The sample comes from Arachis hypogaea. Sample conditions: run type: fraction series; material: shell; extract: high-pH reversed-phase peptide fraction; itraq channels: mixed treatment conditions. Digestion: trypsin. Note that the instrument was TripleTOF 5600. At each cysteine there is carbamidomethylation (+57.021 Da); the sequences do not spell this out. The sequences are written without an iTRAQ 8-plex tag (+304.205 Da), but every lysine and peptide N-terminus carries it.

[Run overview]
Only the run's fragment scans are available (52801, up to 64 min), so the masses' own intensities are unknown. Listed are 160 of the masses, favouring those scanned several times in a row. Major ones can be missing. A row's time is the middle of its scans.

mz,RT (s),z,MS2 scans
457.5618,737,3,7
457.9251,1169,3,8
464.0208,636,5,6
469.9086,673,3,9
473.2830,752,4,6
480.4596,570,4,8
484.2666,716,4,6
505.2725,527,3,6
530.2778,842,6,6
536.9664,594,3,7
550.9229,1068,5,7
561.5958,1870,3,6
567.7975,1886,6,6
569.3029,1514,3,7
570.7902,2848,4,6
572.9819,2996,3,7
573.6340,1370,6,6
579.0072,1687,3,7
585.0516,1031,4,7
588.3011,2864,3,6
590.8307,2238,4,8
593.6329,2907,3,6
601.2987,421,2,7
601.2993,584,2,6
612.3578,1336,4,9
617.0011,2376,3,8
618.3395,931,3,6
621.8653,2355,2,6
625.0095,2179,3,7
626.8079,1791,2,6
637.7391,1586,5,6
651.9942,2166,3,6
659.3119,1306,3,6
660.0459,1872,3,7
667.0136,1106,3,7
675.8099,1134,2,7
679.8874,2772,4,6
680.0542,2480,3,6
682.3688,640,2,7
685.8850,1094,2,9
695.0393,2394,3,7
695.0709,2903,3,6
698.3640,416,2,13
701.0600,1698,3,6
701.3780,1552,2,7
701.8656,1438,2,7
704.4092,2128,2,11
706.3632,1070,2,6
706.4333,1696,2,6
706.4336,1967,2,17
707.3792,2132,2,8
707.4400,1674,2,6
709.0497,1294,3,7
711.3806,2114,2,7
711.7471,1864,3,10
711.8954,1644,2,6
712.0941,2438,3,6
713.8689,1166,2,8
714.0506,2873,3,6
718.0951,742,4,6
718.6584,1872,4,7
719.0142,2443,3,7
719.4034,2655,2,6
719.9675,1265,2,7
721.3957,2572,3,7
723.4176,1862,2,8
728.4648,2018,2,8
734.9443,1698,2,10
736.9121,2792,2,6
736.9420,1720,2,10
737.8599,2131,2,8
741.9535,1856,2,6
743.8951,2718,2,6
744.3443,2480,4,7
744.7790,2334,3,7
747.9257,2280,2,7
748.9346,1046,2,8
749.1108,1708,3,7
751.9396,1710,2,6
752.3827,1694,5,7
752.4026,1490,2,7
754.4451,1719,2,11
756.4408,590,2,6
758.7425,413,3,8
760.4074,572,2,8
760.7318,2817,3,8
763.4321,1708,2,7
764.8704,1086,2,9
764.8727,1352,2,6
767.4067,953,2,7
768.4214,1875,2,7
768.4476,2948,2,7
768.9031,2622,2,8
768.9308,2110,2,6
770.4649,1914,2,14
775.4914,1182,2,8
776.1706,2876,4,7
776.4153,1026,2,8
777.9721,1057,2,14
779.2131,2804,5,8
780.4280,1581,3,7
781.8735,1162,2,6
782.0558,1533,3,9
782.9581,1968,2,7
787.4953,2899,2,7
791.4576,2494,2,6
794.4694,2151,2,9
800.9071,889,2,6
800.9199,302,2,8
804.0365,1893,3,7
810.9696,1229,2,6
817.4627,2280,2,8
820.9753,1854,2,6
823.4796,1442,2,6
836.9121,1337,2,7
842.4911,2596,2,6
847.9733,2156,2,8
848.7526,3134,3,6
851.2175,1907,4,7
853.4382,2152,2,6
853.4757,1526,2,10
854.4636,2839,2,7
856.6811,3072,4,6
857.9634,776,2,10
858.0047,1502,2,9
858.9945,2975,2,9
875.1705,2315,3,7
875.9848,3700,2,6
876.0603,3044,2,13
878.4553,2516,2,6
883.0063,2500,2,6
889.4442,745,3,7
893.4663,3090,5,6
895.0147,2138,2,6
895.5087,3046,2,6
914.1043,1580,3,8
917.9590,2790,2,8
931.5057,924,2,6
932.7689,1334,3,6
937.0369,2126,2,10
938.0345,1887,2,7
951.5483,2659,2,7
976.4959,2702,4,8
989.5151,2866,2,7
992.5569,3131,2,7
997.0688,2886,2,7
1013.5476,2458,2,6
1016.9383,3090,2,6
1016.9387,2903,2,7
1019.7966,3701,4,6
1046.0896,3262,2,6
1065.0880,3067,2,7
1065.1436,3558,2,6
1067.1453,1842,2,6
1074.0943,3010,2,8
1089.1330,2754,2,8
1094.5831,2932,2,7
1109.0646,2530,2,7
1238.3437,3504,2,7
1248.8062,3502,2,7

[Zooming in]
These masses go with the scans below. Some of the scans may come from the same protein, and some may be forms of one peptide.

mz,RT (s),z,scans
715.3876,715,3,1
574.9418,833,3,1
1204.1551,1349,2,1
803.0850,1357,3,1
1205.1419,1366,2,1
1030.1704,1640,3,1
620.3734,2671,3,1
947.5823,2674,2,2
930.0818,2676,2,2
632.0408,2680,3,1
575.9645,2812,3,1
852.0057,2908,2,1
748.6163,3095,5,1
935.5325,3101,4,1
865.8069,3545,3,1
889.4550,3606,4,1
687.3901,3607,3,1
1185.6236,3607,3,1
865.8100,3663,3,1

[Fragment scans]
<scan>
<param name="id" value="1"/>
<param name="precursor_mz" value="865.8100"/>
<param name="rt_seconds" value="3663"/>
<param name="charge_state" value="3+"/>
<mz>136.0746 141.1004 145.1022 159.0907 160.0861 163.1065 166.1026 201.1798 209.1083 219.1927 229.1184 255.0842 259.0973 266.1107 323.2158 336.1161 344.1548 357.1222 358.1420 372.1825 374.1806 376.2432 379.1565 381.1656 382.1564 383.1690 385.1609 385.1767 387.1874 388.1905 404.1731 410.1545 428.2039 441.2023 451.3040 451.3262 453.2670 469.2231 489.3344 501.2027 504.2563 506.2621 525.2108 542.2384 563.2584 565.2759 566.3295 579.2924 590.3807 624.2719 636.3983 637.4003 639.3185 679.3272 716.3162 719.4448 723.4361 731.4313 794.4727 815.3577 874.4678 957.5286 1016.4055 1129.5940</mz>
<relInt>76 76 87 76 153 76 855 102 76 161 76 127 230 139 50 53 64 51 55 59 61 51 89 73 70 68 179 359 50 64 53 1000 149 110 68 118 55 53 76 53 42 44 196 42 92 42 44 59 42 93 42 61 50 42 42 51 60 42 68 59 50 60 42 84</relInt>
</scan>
Assignments: 451.3262: y1, 1129.5940: b8, 136.0746: immonium Y, 489.3344: b2, 794.4727: b5, 957.5286: b6, 723.4361: b4, 376.2432: b1, 636.3983: b3
Hits:
1. AIFSAYGDLDEAIVIFDK (fairly confident)

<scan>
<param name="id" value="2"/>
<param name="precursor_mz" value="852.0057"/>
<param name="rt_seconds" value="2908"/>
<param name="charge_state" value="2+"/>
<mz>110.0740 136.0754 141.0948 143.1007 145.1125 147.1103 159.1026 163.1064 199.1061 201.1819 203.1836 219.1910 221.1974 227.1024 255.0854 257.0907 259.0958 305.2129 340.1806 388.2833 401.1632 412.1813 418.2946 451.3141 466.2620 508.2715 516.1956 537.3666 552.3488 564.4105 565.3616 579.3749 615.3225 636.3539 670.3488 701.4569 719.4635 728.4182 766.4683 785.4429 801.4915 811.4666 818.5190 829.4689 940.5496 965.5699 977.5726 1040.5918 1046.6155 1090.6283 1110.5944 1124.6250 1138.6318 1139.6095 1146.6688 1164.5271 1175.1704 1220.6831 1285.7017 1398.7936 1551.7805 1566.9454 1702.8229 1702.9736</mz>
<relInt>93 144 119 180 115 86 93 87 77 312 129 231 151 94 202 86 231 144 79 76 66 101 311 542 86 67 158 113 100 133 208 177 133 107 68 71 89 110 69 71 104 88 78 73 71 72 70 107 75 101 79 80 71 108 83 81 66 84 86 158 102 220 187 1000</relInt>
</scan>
Assignments: 451.3141: y1, 418.2946: b1, 565.3616: b2, 136.0754: immonium Y, 537.3666: a2, 728.4182: b3, 1139.6095: b6, 412.1813: internal FYT, 811.4666: b4-H2O, 1285.7017: y7, 829.4689: b4, 1138.6318: y6
Hits:
1. LFYTFYLK (confident)

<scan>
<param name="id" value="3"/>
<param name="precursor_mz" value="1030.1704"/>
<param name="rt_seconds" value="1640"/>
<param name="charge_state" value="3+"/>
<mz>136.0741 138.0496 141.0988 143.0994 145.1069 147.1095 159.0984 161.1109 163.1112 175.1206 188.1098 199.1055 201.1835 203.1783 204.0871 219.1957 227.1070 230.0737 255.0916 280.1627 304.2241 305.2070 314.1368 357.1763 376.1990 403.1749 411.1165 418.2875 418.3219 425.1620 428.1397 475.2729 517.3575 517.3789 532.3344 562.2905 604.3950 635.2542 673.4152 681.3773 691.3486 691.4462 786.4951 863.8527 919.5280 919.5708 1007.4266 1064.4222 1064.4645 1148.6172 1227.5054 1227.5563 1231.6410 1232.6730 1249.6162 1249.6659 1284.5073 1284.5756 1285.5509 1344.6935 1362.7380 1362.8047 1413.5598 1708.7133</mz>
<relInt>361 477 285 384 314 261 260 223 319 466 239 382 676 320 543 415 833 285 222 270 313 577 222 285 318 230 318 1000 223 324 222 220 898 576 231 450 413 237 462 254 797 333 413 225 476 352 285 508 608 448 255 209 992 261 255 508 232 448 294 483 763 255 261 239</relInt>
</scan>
Assignments: 1231.6410: b9-H2O, 517.3575: b2, 691.3486: y6, 1362.7380: b10, 1064.4645: y10, 1249.6659: b9, 919.5280: b6, 175.1206: y1, 673.4152: b4-H2O, 562.2905: y5, 1148.6172: b8, 604.3950: b3, 786.4951: b5-H2O, 136.0741: immonium Y, 376.1990: y3, 1007.4266: y9, 1413.5598: y13, 1227.5054: y11, 1708.7133: y16-H2O, 863.8527: y16++
Hits:
1. LVSSIDNDTIPESEGYGSNDESVSNR (confident)

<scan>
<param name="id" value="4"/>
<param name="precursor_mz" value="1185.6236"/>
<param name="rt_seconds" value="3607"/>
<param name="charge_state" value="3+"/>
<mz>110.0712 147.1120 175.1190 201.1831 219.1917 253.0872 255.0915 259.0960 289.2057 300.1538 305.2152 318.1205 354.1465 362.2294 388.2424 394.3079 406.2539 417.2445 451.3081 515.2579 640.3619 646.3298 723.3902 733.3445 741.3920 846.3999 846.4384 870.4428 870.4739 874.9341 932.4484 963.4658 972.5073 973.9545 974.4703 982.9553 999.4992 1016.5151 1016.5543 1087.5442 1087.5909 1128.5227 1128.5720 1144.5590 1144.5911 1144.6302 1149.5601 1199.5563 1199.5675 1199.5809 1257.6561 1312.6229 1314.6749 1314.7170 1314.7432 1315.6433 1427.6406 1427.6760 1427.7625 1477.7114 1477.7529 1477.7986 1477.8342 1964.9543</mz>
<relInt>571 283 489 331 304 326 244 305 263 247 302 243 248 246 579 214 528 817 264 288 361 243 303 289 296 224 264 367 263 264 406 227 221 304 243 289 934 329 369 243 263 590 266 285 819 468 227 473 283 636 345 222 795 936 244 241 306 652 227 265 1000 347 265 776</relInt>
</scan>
Assignments: 1477.7529: y14, 1314.7170: y13, 999.4992: b6, 1144.5911: y11, 417.2445: y3, 1964.9543: b15, 1427.6760: b10, 1128.5227: b7, 110.0712: immonium H, 406.2539: b1, 175.1190: y1, 932.4484: b14++, 1016.5543: y9, 870.4428: b5, 640.3619: b3, 1257.6561: y12, 973.9545: b15-H2O++, 723.3902: b4-H2O, 982.9553: b15++, 733.3445: y6, 1199.5675: b8, 846.4384: y7, 874.9341: b13++, 1087.5909: y10, 300.1538: internal ALD, 1149.5601: b18++, 972.5073: y18++
Hits:
1. TFSTEEEALDLAHDTIYGLGAAVISNDLER (confident)

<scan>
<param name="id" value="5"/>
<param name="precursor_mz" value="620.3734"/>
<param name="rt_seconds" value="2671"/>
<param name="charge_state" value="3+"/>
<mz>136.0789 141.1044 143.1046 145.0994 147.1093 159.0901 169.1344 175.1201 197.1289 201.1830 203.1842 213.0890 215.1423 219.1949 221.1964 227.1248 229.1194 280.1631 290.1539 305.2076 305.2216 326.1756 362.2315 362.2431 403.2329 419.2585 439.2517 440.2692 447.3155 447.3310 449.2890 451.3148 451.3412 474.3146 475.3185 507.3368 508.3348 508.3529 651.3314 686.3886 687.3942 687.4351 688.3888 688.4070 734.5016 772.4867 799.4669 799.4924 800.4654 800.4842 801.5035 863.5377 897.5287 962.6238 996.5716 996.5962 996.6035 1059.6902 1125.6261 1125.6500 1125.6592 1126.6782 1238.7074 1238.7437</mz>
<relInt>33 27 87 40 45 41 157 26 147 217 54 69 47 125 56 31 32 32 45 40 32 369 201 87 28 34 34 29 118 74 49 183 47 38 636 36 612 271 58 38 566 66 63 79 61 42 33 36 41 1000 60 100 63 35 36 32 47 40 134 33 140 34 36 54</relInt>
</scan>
Assignments: 800.4842: b5, 475.3185: b2, 508.3348: y2, 687.3942: b4, 362.2315: b1, 451.3148: y1, 169.1344: internal PV-CO, 197.1289: internal PV, 863.5377: y5, 447.3310: a2, 897.5287: b6, 734.5016: y4, 651.3314: internal PDLPVE, 1238.7437: b9, 996.6035: b7, 772.4867: a5, 1059.6902: y7, 962.6238: y6, 439.2517: internal IPDL, 1125.6500: b8, 229.1194: internal DL
Hits:
1. GIPDLPVELLGK (confident)

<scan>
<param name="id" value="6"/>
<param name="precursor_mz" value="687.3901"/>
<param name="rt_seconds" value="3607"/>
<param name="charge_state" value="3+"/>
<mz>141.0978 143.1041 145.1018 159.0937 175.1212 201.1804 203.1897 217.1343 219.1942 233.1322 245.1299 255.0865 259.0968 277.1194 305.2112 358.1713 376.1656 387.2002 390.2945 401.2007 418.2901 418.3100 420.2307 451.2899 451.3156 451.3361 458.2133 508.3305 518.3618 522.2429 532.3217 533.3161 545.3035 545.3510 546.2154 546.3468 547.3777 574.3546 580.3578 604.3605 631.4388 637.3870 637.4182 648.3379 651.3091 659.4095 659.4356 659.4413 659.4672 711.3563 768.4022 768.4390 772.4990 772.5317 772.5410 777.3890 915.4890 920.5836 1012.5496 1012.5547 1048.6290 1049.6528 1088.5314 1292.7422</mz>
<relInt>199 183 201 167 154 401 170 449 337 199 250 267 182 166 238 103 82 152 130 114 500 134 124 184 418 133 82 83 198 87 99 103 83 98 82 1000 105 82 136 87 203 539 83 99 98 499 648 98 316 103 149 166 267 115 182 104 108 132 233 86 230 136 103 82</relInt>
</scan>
Assignments: 546.3468: b2, 637.3870: y2, 418.2901: b1, 451.3156: y1, 305.2112: intact tag, 1048.6290: b6, 631.4388: a3, 518.3618: a2, 159.0937: immonium W, 768.4390: y3, 390.2945: a1, 772.5317: b4, 915.4890: y4, 659.4413: b3, 1012.5547: y5, 376.1656: internal PFM, 1292.7422: b8
Hits:
1. IQLIFEPFMWK (confident)

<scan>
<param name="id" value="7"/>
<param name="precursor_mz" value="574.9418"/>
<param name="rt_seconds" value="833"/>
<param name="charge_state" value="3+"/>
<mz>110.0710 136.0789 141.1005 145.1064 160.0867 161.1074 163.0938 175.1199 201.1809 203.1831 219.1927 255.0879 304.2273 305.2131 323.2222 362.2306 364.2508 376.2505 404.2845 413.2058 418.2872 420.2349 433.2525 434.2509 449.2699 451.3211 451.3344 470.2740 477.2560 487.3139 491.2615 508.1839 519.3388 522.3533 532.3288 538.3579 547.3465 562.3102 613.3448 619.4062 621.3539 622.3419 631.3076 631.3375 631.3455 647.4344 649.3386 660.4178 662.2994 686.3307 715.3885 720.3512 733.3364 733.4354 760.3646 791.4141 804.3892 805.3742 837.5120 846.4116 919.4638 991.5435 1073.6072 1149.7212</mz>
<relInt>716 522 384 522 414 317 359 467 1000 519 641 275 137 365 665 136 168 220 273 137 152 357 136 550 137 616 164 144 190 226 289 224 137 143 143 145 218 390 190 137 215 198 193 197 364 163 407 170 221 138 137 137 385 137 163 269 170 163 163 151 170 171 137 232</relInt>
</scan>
Assignments: 175.1199: y1, 649.3386: b4, 562.3102: b3, 733.3364: y7, 420.2349: b1, 491.2615: b2, 791.4141: b6, 662.2994: y6, 631.3375: b4-H2O, 919.4638: b7, 804.3892: y8
Hits:
1. DAASAAQAAAESAER (confident)

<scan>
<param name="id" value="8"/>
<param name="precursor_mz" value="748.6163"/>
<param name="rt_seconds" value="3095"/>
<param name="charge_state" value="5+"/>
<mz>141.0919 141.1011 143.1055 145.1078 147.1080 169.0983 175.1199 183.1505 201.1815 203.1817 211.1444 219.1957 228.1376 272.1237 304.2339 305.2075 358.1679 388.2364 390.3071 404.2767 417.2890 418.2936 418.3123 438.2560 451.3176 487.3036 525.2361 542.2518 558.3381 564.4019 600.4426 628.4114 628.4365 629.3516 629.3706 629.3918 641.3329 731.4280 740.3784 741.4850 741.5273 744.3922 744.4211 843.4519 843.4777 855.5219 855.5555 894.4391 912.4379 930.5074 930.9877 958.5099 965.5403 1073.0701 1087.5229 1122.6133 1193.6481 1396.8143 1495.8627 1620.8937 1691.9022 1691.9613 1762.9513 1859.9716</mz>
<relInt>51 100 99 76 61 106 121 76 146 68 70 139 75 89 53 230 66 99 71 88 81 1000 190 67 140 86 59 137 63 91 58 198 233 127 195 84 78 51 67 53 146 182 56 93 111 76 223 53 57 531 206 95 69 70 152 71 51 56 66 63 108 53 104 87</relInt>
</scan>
Assignments: 418.2936: b1, 930.5074: y16++, 628.4365: b3, 855.5555: b5, 629.3706: y7, 744.3922: y8, 1087.5229: y11, 741.5273: b4, 175.1199: y1, 843.4777: y9, 1691.9022: y14, 169.0983: internal PA, 1762.9513: y15, 141.1011: internal PA-CO, 388.2364: y4, 958.5099: y10, 272.1237: internal VGD, 487.3036: y5, 183.1505: internal PI-CO, 390.3071: a1, 1122.6133: y20++, 211.1444: internal PI, 1073.0701: y19++, 1495.8627: b11, 558.3381: y6, 1620.8937: y13, 600.4426: a3, 1396.8143: b10
Hits:
1. IPIINPSTQQVVGDIPAATKEDVDAAVAAAR (confident)

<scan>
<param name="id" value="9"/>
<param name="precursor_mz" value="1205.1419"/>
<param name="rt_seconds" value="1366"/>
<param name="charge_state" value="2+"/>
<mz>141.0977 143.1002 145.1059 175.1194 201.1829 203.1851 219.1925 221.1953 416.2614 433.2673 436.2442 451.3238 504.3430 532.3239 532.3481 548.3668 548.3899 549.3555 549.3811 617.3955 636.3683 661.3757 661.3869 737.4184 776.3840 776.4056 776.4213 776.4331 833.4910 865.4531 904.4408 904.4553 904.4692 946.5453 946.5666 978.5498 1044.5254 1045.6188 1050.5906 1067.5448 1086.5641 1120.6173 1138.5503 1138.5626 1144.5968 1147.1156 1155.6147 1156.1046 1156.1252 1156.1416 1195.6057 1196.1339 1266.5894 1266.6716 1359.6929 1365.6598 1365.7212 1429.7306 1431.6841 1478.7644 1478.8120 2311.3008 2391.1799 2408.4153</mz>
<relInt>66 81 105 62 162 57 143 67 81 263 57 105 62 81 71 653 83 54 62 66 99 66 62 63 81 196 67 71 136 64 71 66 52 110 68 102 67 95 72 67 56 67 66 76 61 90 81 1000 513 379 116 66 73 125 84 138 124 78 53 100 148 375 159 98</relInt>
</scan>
Assignments: 1195.6057: p-NH3++, 978.5498: b6, 636.3683: b3, 416.2614: y4, 1429.7306: y17, 1120.6173: b8, 737.4184: b4, 175.1194: y1, 1086.5641: y12
Hits:
1. MTVTQLAASGGPGAASATDVAAR with an M+2 precursor (leaning)

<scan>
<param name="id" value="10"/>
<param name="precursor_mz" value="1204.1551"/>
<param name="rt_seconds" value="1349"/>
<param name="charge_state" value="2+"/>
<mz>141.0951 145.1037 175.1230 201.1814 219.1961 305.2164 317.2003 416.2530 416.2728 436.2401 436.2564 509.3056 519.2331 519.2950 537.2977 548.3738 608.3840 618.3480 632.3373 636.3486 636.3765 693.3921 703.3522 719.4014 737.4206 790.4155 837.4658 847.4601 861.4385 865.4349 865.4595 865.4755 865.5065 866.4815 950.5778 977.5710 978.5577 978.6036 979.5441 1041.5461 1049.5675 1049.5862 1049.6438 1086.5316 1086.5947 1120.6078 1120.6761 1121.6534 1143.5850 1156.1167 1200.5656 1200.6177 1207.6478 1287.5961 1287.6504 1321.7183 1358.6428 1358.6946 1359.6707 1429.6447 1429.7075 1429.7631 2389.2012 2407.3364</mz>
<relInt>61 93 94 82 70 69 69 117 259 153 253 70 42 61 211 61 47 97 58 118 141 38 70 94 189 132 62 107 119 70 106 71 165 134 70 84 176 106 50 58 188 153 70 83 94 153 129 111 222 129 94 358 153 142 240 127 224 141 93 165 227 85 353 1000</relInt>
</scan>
Assignments: 1200.6177: y14, 436.2564: b1, 1287.6504: y15, 1429.7075: y17, 1358.6428: y16, 1143.5850: y13, 537.2977: b2, 737.4206: b4, 978.5577: b6, 1049.5862: b7, 1207.6478: b9, 636.3765: b3, 790.4155: y8, 1321.7183: b11, 861.4385: y9, 847.4601: b5-H2O, 618.3480: b3-H2O, 719.4014: b4-H2O, 865.4755: b5, 509.3056: a2, 305.2164: intact tag, 519.2950: b2-H2O, 632.3373: y6, 608.3840: a3
Hits:
1. MTVTQLAASGGPGAASATDVAAR (confident)

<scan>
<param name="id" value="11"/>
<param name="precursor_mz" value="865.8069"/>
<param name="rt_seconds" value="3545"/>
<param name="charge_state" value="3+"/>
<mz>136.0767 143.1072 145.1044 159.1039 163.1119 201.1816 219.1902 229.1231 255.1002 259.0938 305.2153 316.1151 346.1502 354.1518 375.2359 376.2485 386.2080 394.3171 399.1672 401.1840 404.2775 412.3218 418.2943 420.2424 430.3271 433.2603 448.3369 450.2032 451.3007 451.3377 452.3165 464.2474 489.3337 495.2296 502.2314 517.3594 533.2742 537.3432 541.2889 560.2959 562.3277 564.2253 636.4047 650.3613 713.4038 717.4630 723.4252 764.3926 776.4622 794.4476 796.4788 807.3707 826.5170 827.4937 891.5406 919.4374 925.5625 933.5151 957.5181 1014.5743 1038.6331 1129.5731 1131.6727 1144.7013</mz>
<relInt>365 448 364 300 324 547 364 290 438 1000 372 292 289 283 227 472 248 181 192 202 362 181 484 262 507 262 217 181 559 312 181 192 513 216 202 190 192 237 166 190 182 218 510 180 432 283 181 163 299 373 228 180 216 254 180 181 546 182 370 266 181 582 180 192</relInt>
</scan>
Same precursor as scan 1, but 2 min earlier. Shared peaks include scan 1's b1, b2, b3, b4, b6 and b8.
Assignments: 1129.5731: b8, 925.5625: y5, 489.3337: b2, 636.4047: b3, 376.2485: b1, 713.4038: y3, 957.5181: b6, 136.0767: immonium Y, 776.4622: b5-H2O, 1014.5743: b7, 723.4252: b4, 1038.6331: y6
Hits:
1. AIFSAYGDLDEAIVIFDK (confident)

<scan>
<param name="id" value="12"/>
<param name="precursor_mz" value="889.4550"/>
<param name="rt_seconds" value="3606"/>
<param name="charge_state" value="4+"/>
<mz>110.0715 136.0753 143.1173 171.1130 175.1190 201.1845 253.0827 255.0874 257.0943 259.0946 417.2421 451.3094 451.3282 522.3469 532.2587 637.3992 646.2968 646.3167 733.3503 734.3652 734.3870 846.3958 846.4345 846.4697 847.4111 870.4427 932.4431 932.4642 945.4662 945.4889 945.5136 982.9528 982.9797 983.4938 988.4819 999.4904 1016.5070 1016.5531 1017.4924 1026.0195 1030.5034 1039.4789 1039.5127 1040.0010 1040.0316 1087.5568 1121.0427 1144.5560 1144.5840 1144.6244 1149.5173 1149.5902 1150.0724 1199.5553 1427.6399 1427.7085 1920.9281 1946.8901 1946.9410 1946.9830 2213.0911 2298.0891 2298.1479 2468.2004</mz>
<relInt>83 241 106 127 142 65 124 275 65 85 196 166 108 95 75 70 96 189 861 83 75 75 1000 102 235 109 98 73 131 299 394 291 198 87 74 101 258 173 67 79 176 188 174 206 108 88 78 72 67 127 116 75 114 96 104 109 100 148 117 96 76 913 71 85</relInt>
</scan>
The same neutral mass as scan 4, at another charge and at about the same time. Shared peaks include scan 4's b8, b14++, y1, y3, y6, y7, y9 and y11.
Assignments: 846.4345: y7, 2298.0891: b18, 733.3503: y6, 945.4889: y8, 136.0753: immonium Y, 982.9797: b15++, 417.2421: y3, 646.3167: y5, 1030.5034: b16-H2O++, 1039.5127: b16++, 1016.5531: y9, 175.1190: y1, 171.1130: internal GL, 1946.9410: b15-H2O, 870.4427: b5, 1427.7085: b10, 143.1173: internal GL-CO, 999.4904: b6, 932.4431: b14++, 1199.5553: b8, 1087.5568: y10, 2468.2004: b20, 110.0715: immonium H, 1121.0427: b17++, 1144.5840: y11
Hits:
1. TFSTEEEALDLAHDTIYGLGAAVISNDLER (confident)

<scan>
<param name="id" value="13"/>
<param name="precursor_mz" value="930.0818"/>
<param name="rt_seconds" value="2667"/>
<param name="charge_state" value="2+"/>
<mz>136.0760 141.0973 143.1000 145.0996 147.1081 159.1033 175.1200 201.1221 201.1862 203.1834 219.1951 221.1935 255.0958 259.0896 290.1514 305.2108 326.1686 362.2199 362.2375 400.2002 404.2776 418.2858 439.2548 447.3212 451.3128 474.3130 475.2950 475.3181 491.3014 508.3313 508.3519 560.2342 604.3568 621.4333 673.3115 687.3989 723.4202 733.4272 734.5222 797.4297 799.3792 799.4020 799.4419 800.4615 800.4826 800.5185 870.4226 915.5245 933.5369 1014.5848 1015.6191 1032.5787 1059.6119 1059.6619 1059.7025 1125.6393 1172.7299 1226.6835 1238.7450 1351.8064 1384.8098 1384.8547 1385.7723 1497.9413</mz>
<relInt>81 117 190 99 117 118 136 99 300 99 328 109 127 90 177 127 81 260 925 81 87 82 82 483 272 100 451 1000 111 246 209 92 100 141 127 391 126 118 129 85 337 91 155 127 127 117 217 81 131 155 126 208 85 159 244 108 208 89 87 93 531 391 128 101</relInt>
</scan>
Same neutral mass as scan 5, in a different charge state and at about the same time. Recurring here: that scan's b1, b2, b4, b5, b8, b9, y1 and y2.
Assignments: 475.3181: b2, 362.2375: b1, 447.3212: a2, 1384.8547: y10, 687.3989: b4, 451.3128: y1, 508.3313: y2, 1059.6619: y7, 621.4333: y3, 734.5222: y4, 305.2108: intact tag, 800.4826: b5, 1125.6393: b8, 1497.9413: y11, 1351.8064: b10, 1238.7450: b9, 439.2548: internal IPDL, 326.1686: internal IPD
Hits:
1. GIPDLPVELLGK (confident)

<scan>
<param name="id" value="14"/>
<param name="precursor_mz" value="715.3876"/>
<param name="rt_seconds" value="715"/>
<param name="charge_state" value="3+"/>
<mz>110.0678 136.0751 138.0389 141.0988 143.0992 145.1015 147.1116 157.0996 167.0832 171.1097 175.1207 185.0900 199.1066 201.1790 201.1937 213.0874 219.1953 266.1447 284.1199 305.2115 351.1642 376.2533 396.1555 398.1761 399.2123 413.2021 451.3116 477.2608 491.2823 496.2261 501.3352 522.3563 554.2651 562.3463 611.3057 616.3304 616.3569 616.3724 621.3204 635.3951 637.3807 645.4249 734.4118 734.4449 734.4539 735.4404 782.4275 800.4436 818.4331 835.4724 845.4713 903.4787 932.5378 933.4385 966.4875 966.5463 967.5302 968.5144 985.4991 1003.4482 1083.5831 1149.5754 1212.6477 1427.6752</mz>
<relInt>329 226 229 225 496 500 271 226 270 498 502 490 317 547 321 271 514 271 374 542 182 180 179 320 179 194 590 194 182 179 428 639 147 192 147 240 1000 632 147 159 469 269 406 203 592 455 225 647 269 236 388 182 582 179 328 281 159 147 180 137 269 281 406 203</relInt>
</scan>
Assignments: 616.3569: b3, 800.4436: b5, 522.3563: y2, 451.3116: y1, 932.5378: y6, 305.2115: intact tag, 637.3807: y3, 501.3352: b2, 1212.6477: b9, 1083.5831: b8, 835.4724: y5, 782.4275: b5-H2O, 734.4449: y4, 413.2021: internal PSVE, 611.3057: internal PSVEPT
Hits:
1. PVDPSPSVEPTPDAK (confident)

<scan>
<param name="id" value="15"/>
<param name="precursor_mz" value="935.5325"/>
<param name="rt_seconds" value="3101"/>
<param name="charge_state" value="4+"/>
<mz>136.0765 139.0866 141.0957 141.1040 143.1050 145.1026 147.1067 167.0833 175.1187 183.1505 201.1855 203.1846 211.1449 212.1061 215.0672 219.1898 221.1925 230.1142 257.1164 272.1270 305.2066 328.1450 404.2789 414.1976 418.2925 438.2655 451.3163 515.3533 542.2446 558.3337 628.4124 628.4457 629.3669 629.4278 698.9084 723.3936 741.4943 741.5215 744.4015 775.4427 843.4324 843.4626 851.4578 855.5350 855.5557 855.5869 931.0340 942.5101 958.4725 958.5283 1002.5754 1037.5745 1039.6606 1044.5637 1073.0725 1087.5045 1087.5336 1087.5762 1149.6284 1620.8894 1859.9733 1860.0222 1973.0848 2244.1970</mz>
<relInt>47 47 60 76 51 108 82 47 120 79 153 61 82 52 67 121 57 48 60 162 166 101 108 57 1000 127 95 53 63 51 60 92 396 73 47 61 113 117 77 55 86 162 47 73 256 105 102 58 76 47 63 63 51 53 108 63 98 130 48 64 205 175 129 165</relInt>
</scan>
Same neutral mass as scan 8, at another charge and at about the same time. Recurring here: scan 8's y1, y6, y7, y8, y9, y11, y13 and y19++.
Assignments: 418.2925: b1, 629.3669: y7, 855.5557: b5, 1860.0222: y16, 2244.1970: y20, 843.4626: y9, 1973.0848: y17, 175.1187: y1, 741.5215: b4, 1073.0725: y19++, 931.0340: p-H2O++++, 1087.5336: y11, 628.4457: b3, 211.1449: internal PI, 183.1505: internal PI-CO, 744.4015: y8, 1620.8894: y13, 414.1976: internal PSTQ, 515.3533: b2, 1044.5637: y18++, 558.3337: y6, 1039.6606: b7, 230.1142: internal TQ
Hits:
1. IPIINPSTQQVVGDIPAATKEDVDAAVAAAR (confident)

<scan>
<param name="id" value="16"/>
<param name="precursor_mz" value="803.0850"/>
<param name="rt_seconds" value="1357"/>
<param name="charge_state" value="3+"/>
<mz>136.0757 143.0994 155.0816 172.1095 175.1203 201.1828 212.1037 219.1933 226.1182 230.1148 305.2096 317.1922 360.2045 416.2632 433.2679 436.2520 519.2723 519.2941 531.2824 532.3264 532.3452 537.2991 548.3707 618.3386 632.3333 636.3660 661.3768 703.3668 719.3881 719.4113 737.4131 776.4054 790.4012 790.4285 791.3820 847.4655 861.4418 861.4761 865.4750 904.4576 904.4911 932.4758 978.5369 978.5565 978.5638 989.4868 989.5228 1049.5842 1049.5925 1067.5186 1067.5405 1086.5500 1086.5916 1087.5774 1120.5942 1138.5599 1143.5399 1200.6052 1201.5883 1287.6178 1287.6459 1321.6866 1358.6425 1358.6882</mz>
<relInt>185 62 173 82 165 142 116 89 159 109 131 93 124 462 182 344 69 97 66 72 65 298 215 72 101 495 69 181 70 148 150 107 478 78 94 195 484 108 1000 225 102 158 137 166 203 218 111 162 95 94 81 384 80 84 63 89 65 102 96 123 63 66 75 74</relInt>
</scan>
The same neutral mass as scan 10, at another charge and at about the same time. Shared peaks include scan 10's b4, b5, b6, b7, y6, y8, y9 and y14.
Assignments: 865.4750: b5, 636.3660: b3, 861.4418: y9, 790.4012: y8, 416.2632: y4, 1086.5500: y12, 436.2520: b1, 537.2991: b2, 989.4868: y11, 847.4655: b5-H2O, 703.3668: y7, 155.0816: internal GP, 978.5565: b6, 175.1203: y1, 226.1182: internal PGA, 932.4758: y10, 737.4131: b4, 719.4113: b4-H2O, 305.2096: intact tag, 1287.6178: y15, 212.1037: internal GGP, 230.1148: internal TQ, 1200.6052: y14, 632.3333: y6, 519.2941: b2-H2O, 1049.5925: b7, 317.1922: y3, 531.2824: y5, 1321.6866: b11
Hits:
1. MTVTQLAASGGPGAASATDVAAR (confident)

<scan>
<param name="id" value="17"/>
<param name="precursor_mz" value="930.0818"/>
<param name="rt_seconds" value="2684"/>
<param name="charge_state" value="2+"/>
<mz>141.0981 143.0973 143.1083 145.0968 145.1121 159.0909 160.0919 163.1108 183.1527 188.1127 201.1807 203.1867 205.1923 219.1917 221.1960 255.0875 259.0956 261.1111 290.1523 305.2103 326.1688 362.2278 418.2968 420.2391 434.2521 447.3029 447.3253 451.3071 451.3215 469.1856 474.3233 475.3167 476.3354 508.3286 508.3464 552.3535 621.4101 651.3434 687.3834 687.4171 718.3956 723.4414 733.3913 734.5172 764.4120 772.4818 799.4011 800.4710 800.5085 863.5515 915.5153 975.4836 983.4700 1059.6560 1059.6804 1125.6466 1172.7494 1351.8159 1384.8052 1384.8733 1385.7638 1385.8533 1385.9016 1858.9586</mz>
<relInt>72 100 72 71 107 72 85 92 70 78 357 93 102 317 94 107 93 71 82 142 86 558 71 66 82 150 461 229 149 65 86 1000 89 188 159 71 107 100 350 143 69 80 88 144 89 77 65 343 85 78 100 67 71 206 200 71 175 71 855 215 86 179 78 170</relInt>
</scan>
Same precursor as scan 13 and at about the same time. The peaks in common include scan 13's b1, b2, b5, b8, b10, y1, y4 and y7.
Assignments: 475.3167: b2, 362.2278: b1, 447.3253: a2, 800.4710: b5, 1059.6804: y7, 1172.7494: y8, 508.3464: y2, 451.3215: y1, 734.5172: y4, 305.2103: intact tag, 326.1688: internal IPD, 863.5515: y5, 1351.8159: b10, 1125.6466: b8
Hits:
1. GIPDLPVELLGK (confident)

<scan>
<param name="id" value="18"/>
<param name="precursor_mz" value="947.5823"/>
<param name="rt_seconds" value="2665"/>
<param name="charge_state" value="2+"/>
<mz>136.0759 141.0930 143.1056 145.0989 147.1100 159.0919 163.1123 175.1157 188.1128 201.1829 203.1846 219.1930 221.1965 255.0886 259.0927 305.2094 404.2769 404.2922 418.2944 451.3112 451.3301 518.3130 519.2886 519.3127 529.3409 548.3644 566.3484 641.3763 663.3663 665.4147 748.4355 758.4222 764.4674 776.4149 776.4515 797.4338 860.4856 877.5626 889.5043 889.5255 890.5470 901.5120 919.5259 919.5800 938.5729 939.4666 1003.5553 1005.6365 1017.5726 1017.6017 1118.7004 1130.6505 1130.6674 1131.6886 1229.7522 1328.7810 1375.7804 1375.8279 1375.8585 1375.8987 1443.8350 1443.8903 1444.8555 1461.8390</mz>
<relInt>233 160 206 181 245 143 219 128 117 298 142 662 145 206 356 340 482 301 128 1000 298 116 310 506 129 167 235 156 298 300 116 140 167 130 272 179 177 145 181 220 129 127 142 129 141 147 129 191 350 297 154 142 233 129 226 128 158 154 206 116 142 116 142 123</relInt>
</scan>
Assignments: 451.3112: y1, 519.3127: b2, 404.2769: b1, 665.4147: y3, 663.3663: b4, 1017.6017: b7, 776.4515: b5, 566.3484: y2, 1130.6674: b8, 1229.7522: b9, 889.5255: b6, 1375.8585: y10, 1005.6365: y6, 764.4674: y4, 1118.7004: y7, 877.5626: y5, 1443.8350: b11, 938.5729: p-H2O++, 758.4222: b5-H2O
Hits:
1. VDGSLLQLVVDK (confident)

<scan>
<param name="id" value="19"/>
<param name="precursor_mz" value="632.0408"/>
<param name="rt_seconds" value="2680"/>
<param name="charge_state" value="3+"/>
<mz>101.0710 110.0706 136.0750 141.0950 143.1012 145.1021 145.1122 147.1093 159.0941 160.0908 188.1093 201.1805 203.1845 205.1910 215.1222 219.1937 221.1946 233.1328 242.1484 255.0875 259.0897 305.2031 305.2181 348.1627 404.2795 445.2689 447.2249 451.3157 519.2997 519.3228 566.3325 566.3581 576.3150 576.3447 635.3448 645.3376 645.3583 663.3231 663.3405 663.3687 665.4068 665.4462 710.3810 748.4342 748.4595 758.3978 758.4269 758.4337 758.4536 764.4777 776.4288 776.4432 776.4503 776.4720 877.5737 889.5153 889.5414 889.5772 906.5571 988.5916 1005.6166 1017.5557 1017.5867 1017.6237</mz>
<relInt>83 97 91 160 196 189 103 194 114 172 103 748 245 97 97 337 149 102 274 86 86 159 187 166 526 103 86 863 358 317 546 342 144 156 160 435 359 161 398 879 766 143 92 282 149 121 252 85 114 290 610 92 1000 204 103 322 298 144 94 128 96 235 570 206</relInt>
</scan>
The same neutral mass as scan 18, in a different charge state and at about the same time. Shared peaks include scan 18's b5, b6, b7, y1, y3, y4, y5 and y6.
Assignments: 663.3687: b4, 451.3157: y1, 665.4068: y3, 1017.5867: b7, 404.2795: b1, 645.3583: b4-H2O, 519.2997: b2, 889.5414: b6, 764.4777: y4, 988.5916: y6-NH3, 877.5737: y5, 1005.6166: y6, 776.4432: b5, 758.4337: b5-H2O, 101.0710: immonium Q
Hits:
1. VDGSLLQLVVDK (confident)

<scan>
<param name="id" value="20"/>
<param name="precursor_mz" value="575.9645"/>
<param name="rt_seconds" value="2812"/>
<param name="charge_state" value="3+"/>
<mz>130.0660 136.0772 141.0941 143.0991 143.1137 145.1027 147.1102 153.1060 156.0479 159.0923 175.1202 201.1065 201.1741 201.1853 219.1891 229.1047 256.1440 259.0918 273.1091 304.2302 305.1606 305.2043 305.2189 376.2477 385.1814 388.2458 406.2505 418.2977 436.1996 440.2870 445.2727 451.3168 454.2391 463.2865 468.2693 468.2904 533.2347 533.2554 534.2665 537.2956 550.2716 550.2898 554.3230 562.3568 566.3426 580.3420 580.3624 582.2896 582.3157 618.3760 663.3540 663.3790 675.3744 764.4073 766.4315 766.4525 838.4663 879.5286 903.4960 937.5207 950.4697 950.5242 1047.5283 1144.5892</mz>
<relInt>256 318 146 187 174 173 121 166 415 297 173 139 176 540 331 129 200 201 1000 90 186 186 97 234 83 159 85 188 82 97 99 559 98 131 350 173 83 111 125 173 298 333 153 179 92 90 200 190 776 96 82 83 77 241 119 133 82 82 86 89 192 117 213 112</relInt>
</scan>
Assignments: 582.3157: b2, 468.2693: b1, 136.0772: immonium Y, 550.2716: y4, 159.0923: immonium W, 764.4073: y6, 1047.5283: y8, 950.4697: y7, 305.1606: y2-NH3, 175.1202: y1, 554.3230: a2, 1144.5892: y9, 533.2554: y4-NH3, 440.2870: a1, 385.1814: internal PWT, 436.1996: y3-NH3, 663.3540: y5
Hits:
1. YNPPWTIPMFR (confident)

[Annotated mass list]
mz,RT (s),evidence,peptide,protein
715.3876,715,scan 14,PVDPSPSVEPTPDAK,allene-oxide cyclase (A0A444X9B6)
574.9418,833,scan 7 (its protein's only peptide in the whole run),DAASAAQAAAESAER,IST1-like protein (A0A444YZF8) (rests on one peptide)
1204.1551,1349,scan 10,MTVTQLAASGGPGAASATDVAAR,RRM domain-containing protein (A0A444ZWB2)
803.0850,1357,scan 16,MTVTQLAASGGPGAASATDVAAR,RRM domain-containing protein (A0A444ZWB2)
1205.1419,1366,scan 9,MTVTQLAASGGPGAASATDVAAR with an M+2 precursor (uncertain),"RRM domain-containing protein (A0A444ZWB2), if the peptide is right"
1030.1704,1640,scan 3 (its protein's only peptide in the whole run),LVSSIDNDTIPESEGYGSNDESVSNR,starch synthase (A0A444X849) (rests on one peptide)
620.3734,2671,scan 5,GIPDLPVELLGK,a variant or close relative of allene-oxide cyclase (A0A444X9B6)
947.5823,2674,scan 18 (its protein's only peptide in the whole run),VDGSLLQLVVDK,Pentatricopeptide repeat-containing protein (A0A445DRL0) (rests on one peptide)
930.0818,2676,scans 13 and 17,GIPDLPVELLGK,a variant or close relative of allene-oxide cyclase (A0A444X9B6)
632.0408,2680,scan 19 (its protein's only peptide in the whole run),VDGSLLQLVVDK,Pentatricopeptide repeat-containing protein (A0A445DRL0) (rests on one peptide)
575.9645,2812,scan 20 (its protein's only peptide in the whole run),YNPPWTIPMFR,Heme-binding-like protein (A0A445EBP2) (rests on one peptide)
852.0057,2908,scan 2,LFYTFYLK,allene-oxide cyclase (A0A444X9B6)
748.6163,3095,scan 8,IPIINPSTQQVVGDIPAATKEDVDAAVAAAR,aminobutyraldehyde dehydrogenase (A0A445EPG6)
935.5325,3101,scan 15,IPIINPSTQQVVGDIPAATKEDVDAAVAAAR,aminobutyraldehyde dehydrogenase (A0A445EPG6)
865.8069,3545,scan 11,AIFSAYGDLDEAIVIFDK,RRM domain-containing protein (A0A444ZWB2)
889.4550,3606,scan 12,TFSTEEEALDLAHDTIYGLGAAVISNDLER,aminobutyraldehyde dehydrogenase (A0A445EPG6)
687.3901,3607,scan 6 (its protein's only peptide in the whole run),IQLIFEPFMWK,Protoporphyrinogen oxidase (A0A444YSV7) (rests on one peptide)
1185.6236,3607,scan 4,TFSTEEEALDLAHDTIYGLGAAVISNDLER,aminobutyraldehyde dehydrogenase (A0A445EPG6)
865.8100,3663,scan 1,AIFSAYGDLDEAIVIFDK,RRM domain-containing protein (A0A444ZWB2)

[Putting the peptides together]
- Scans 1, 10, 11 and 16: 2 peptides of RRM domain-containing protein (Ahy_B03g063115, A0A444ZWB2). These scans cover residues 93-110 and 144-166 of its 454 residues. Scan 9 may belong here too.
- Scans 2, 5, 13, 14 and 17: 3 peptides of allene-oxide cyclase (Ahy_B10g105960, A0A444X9B6) or of its close relatives.
- Scans 4, 8, 12 and 15: 2 peptides of aminobutyraldehyde dehydrogenase (Ahy_A01g001790, A0A445EPG6). These scans cover residues 25-55 and 403-432 of its 503 residues.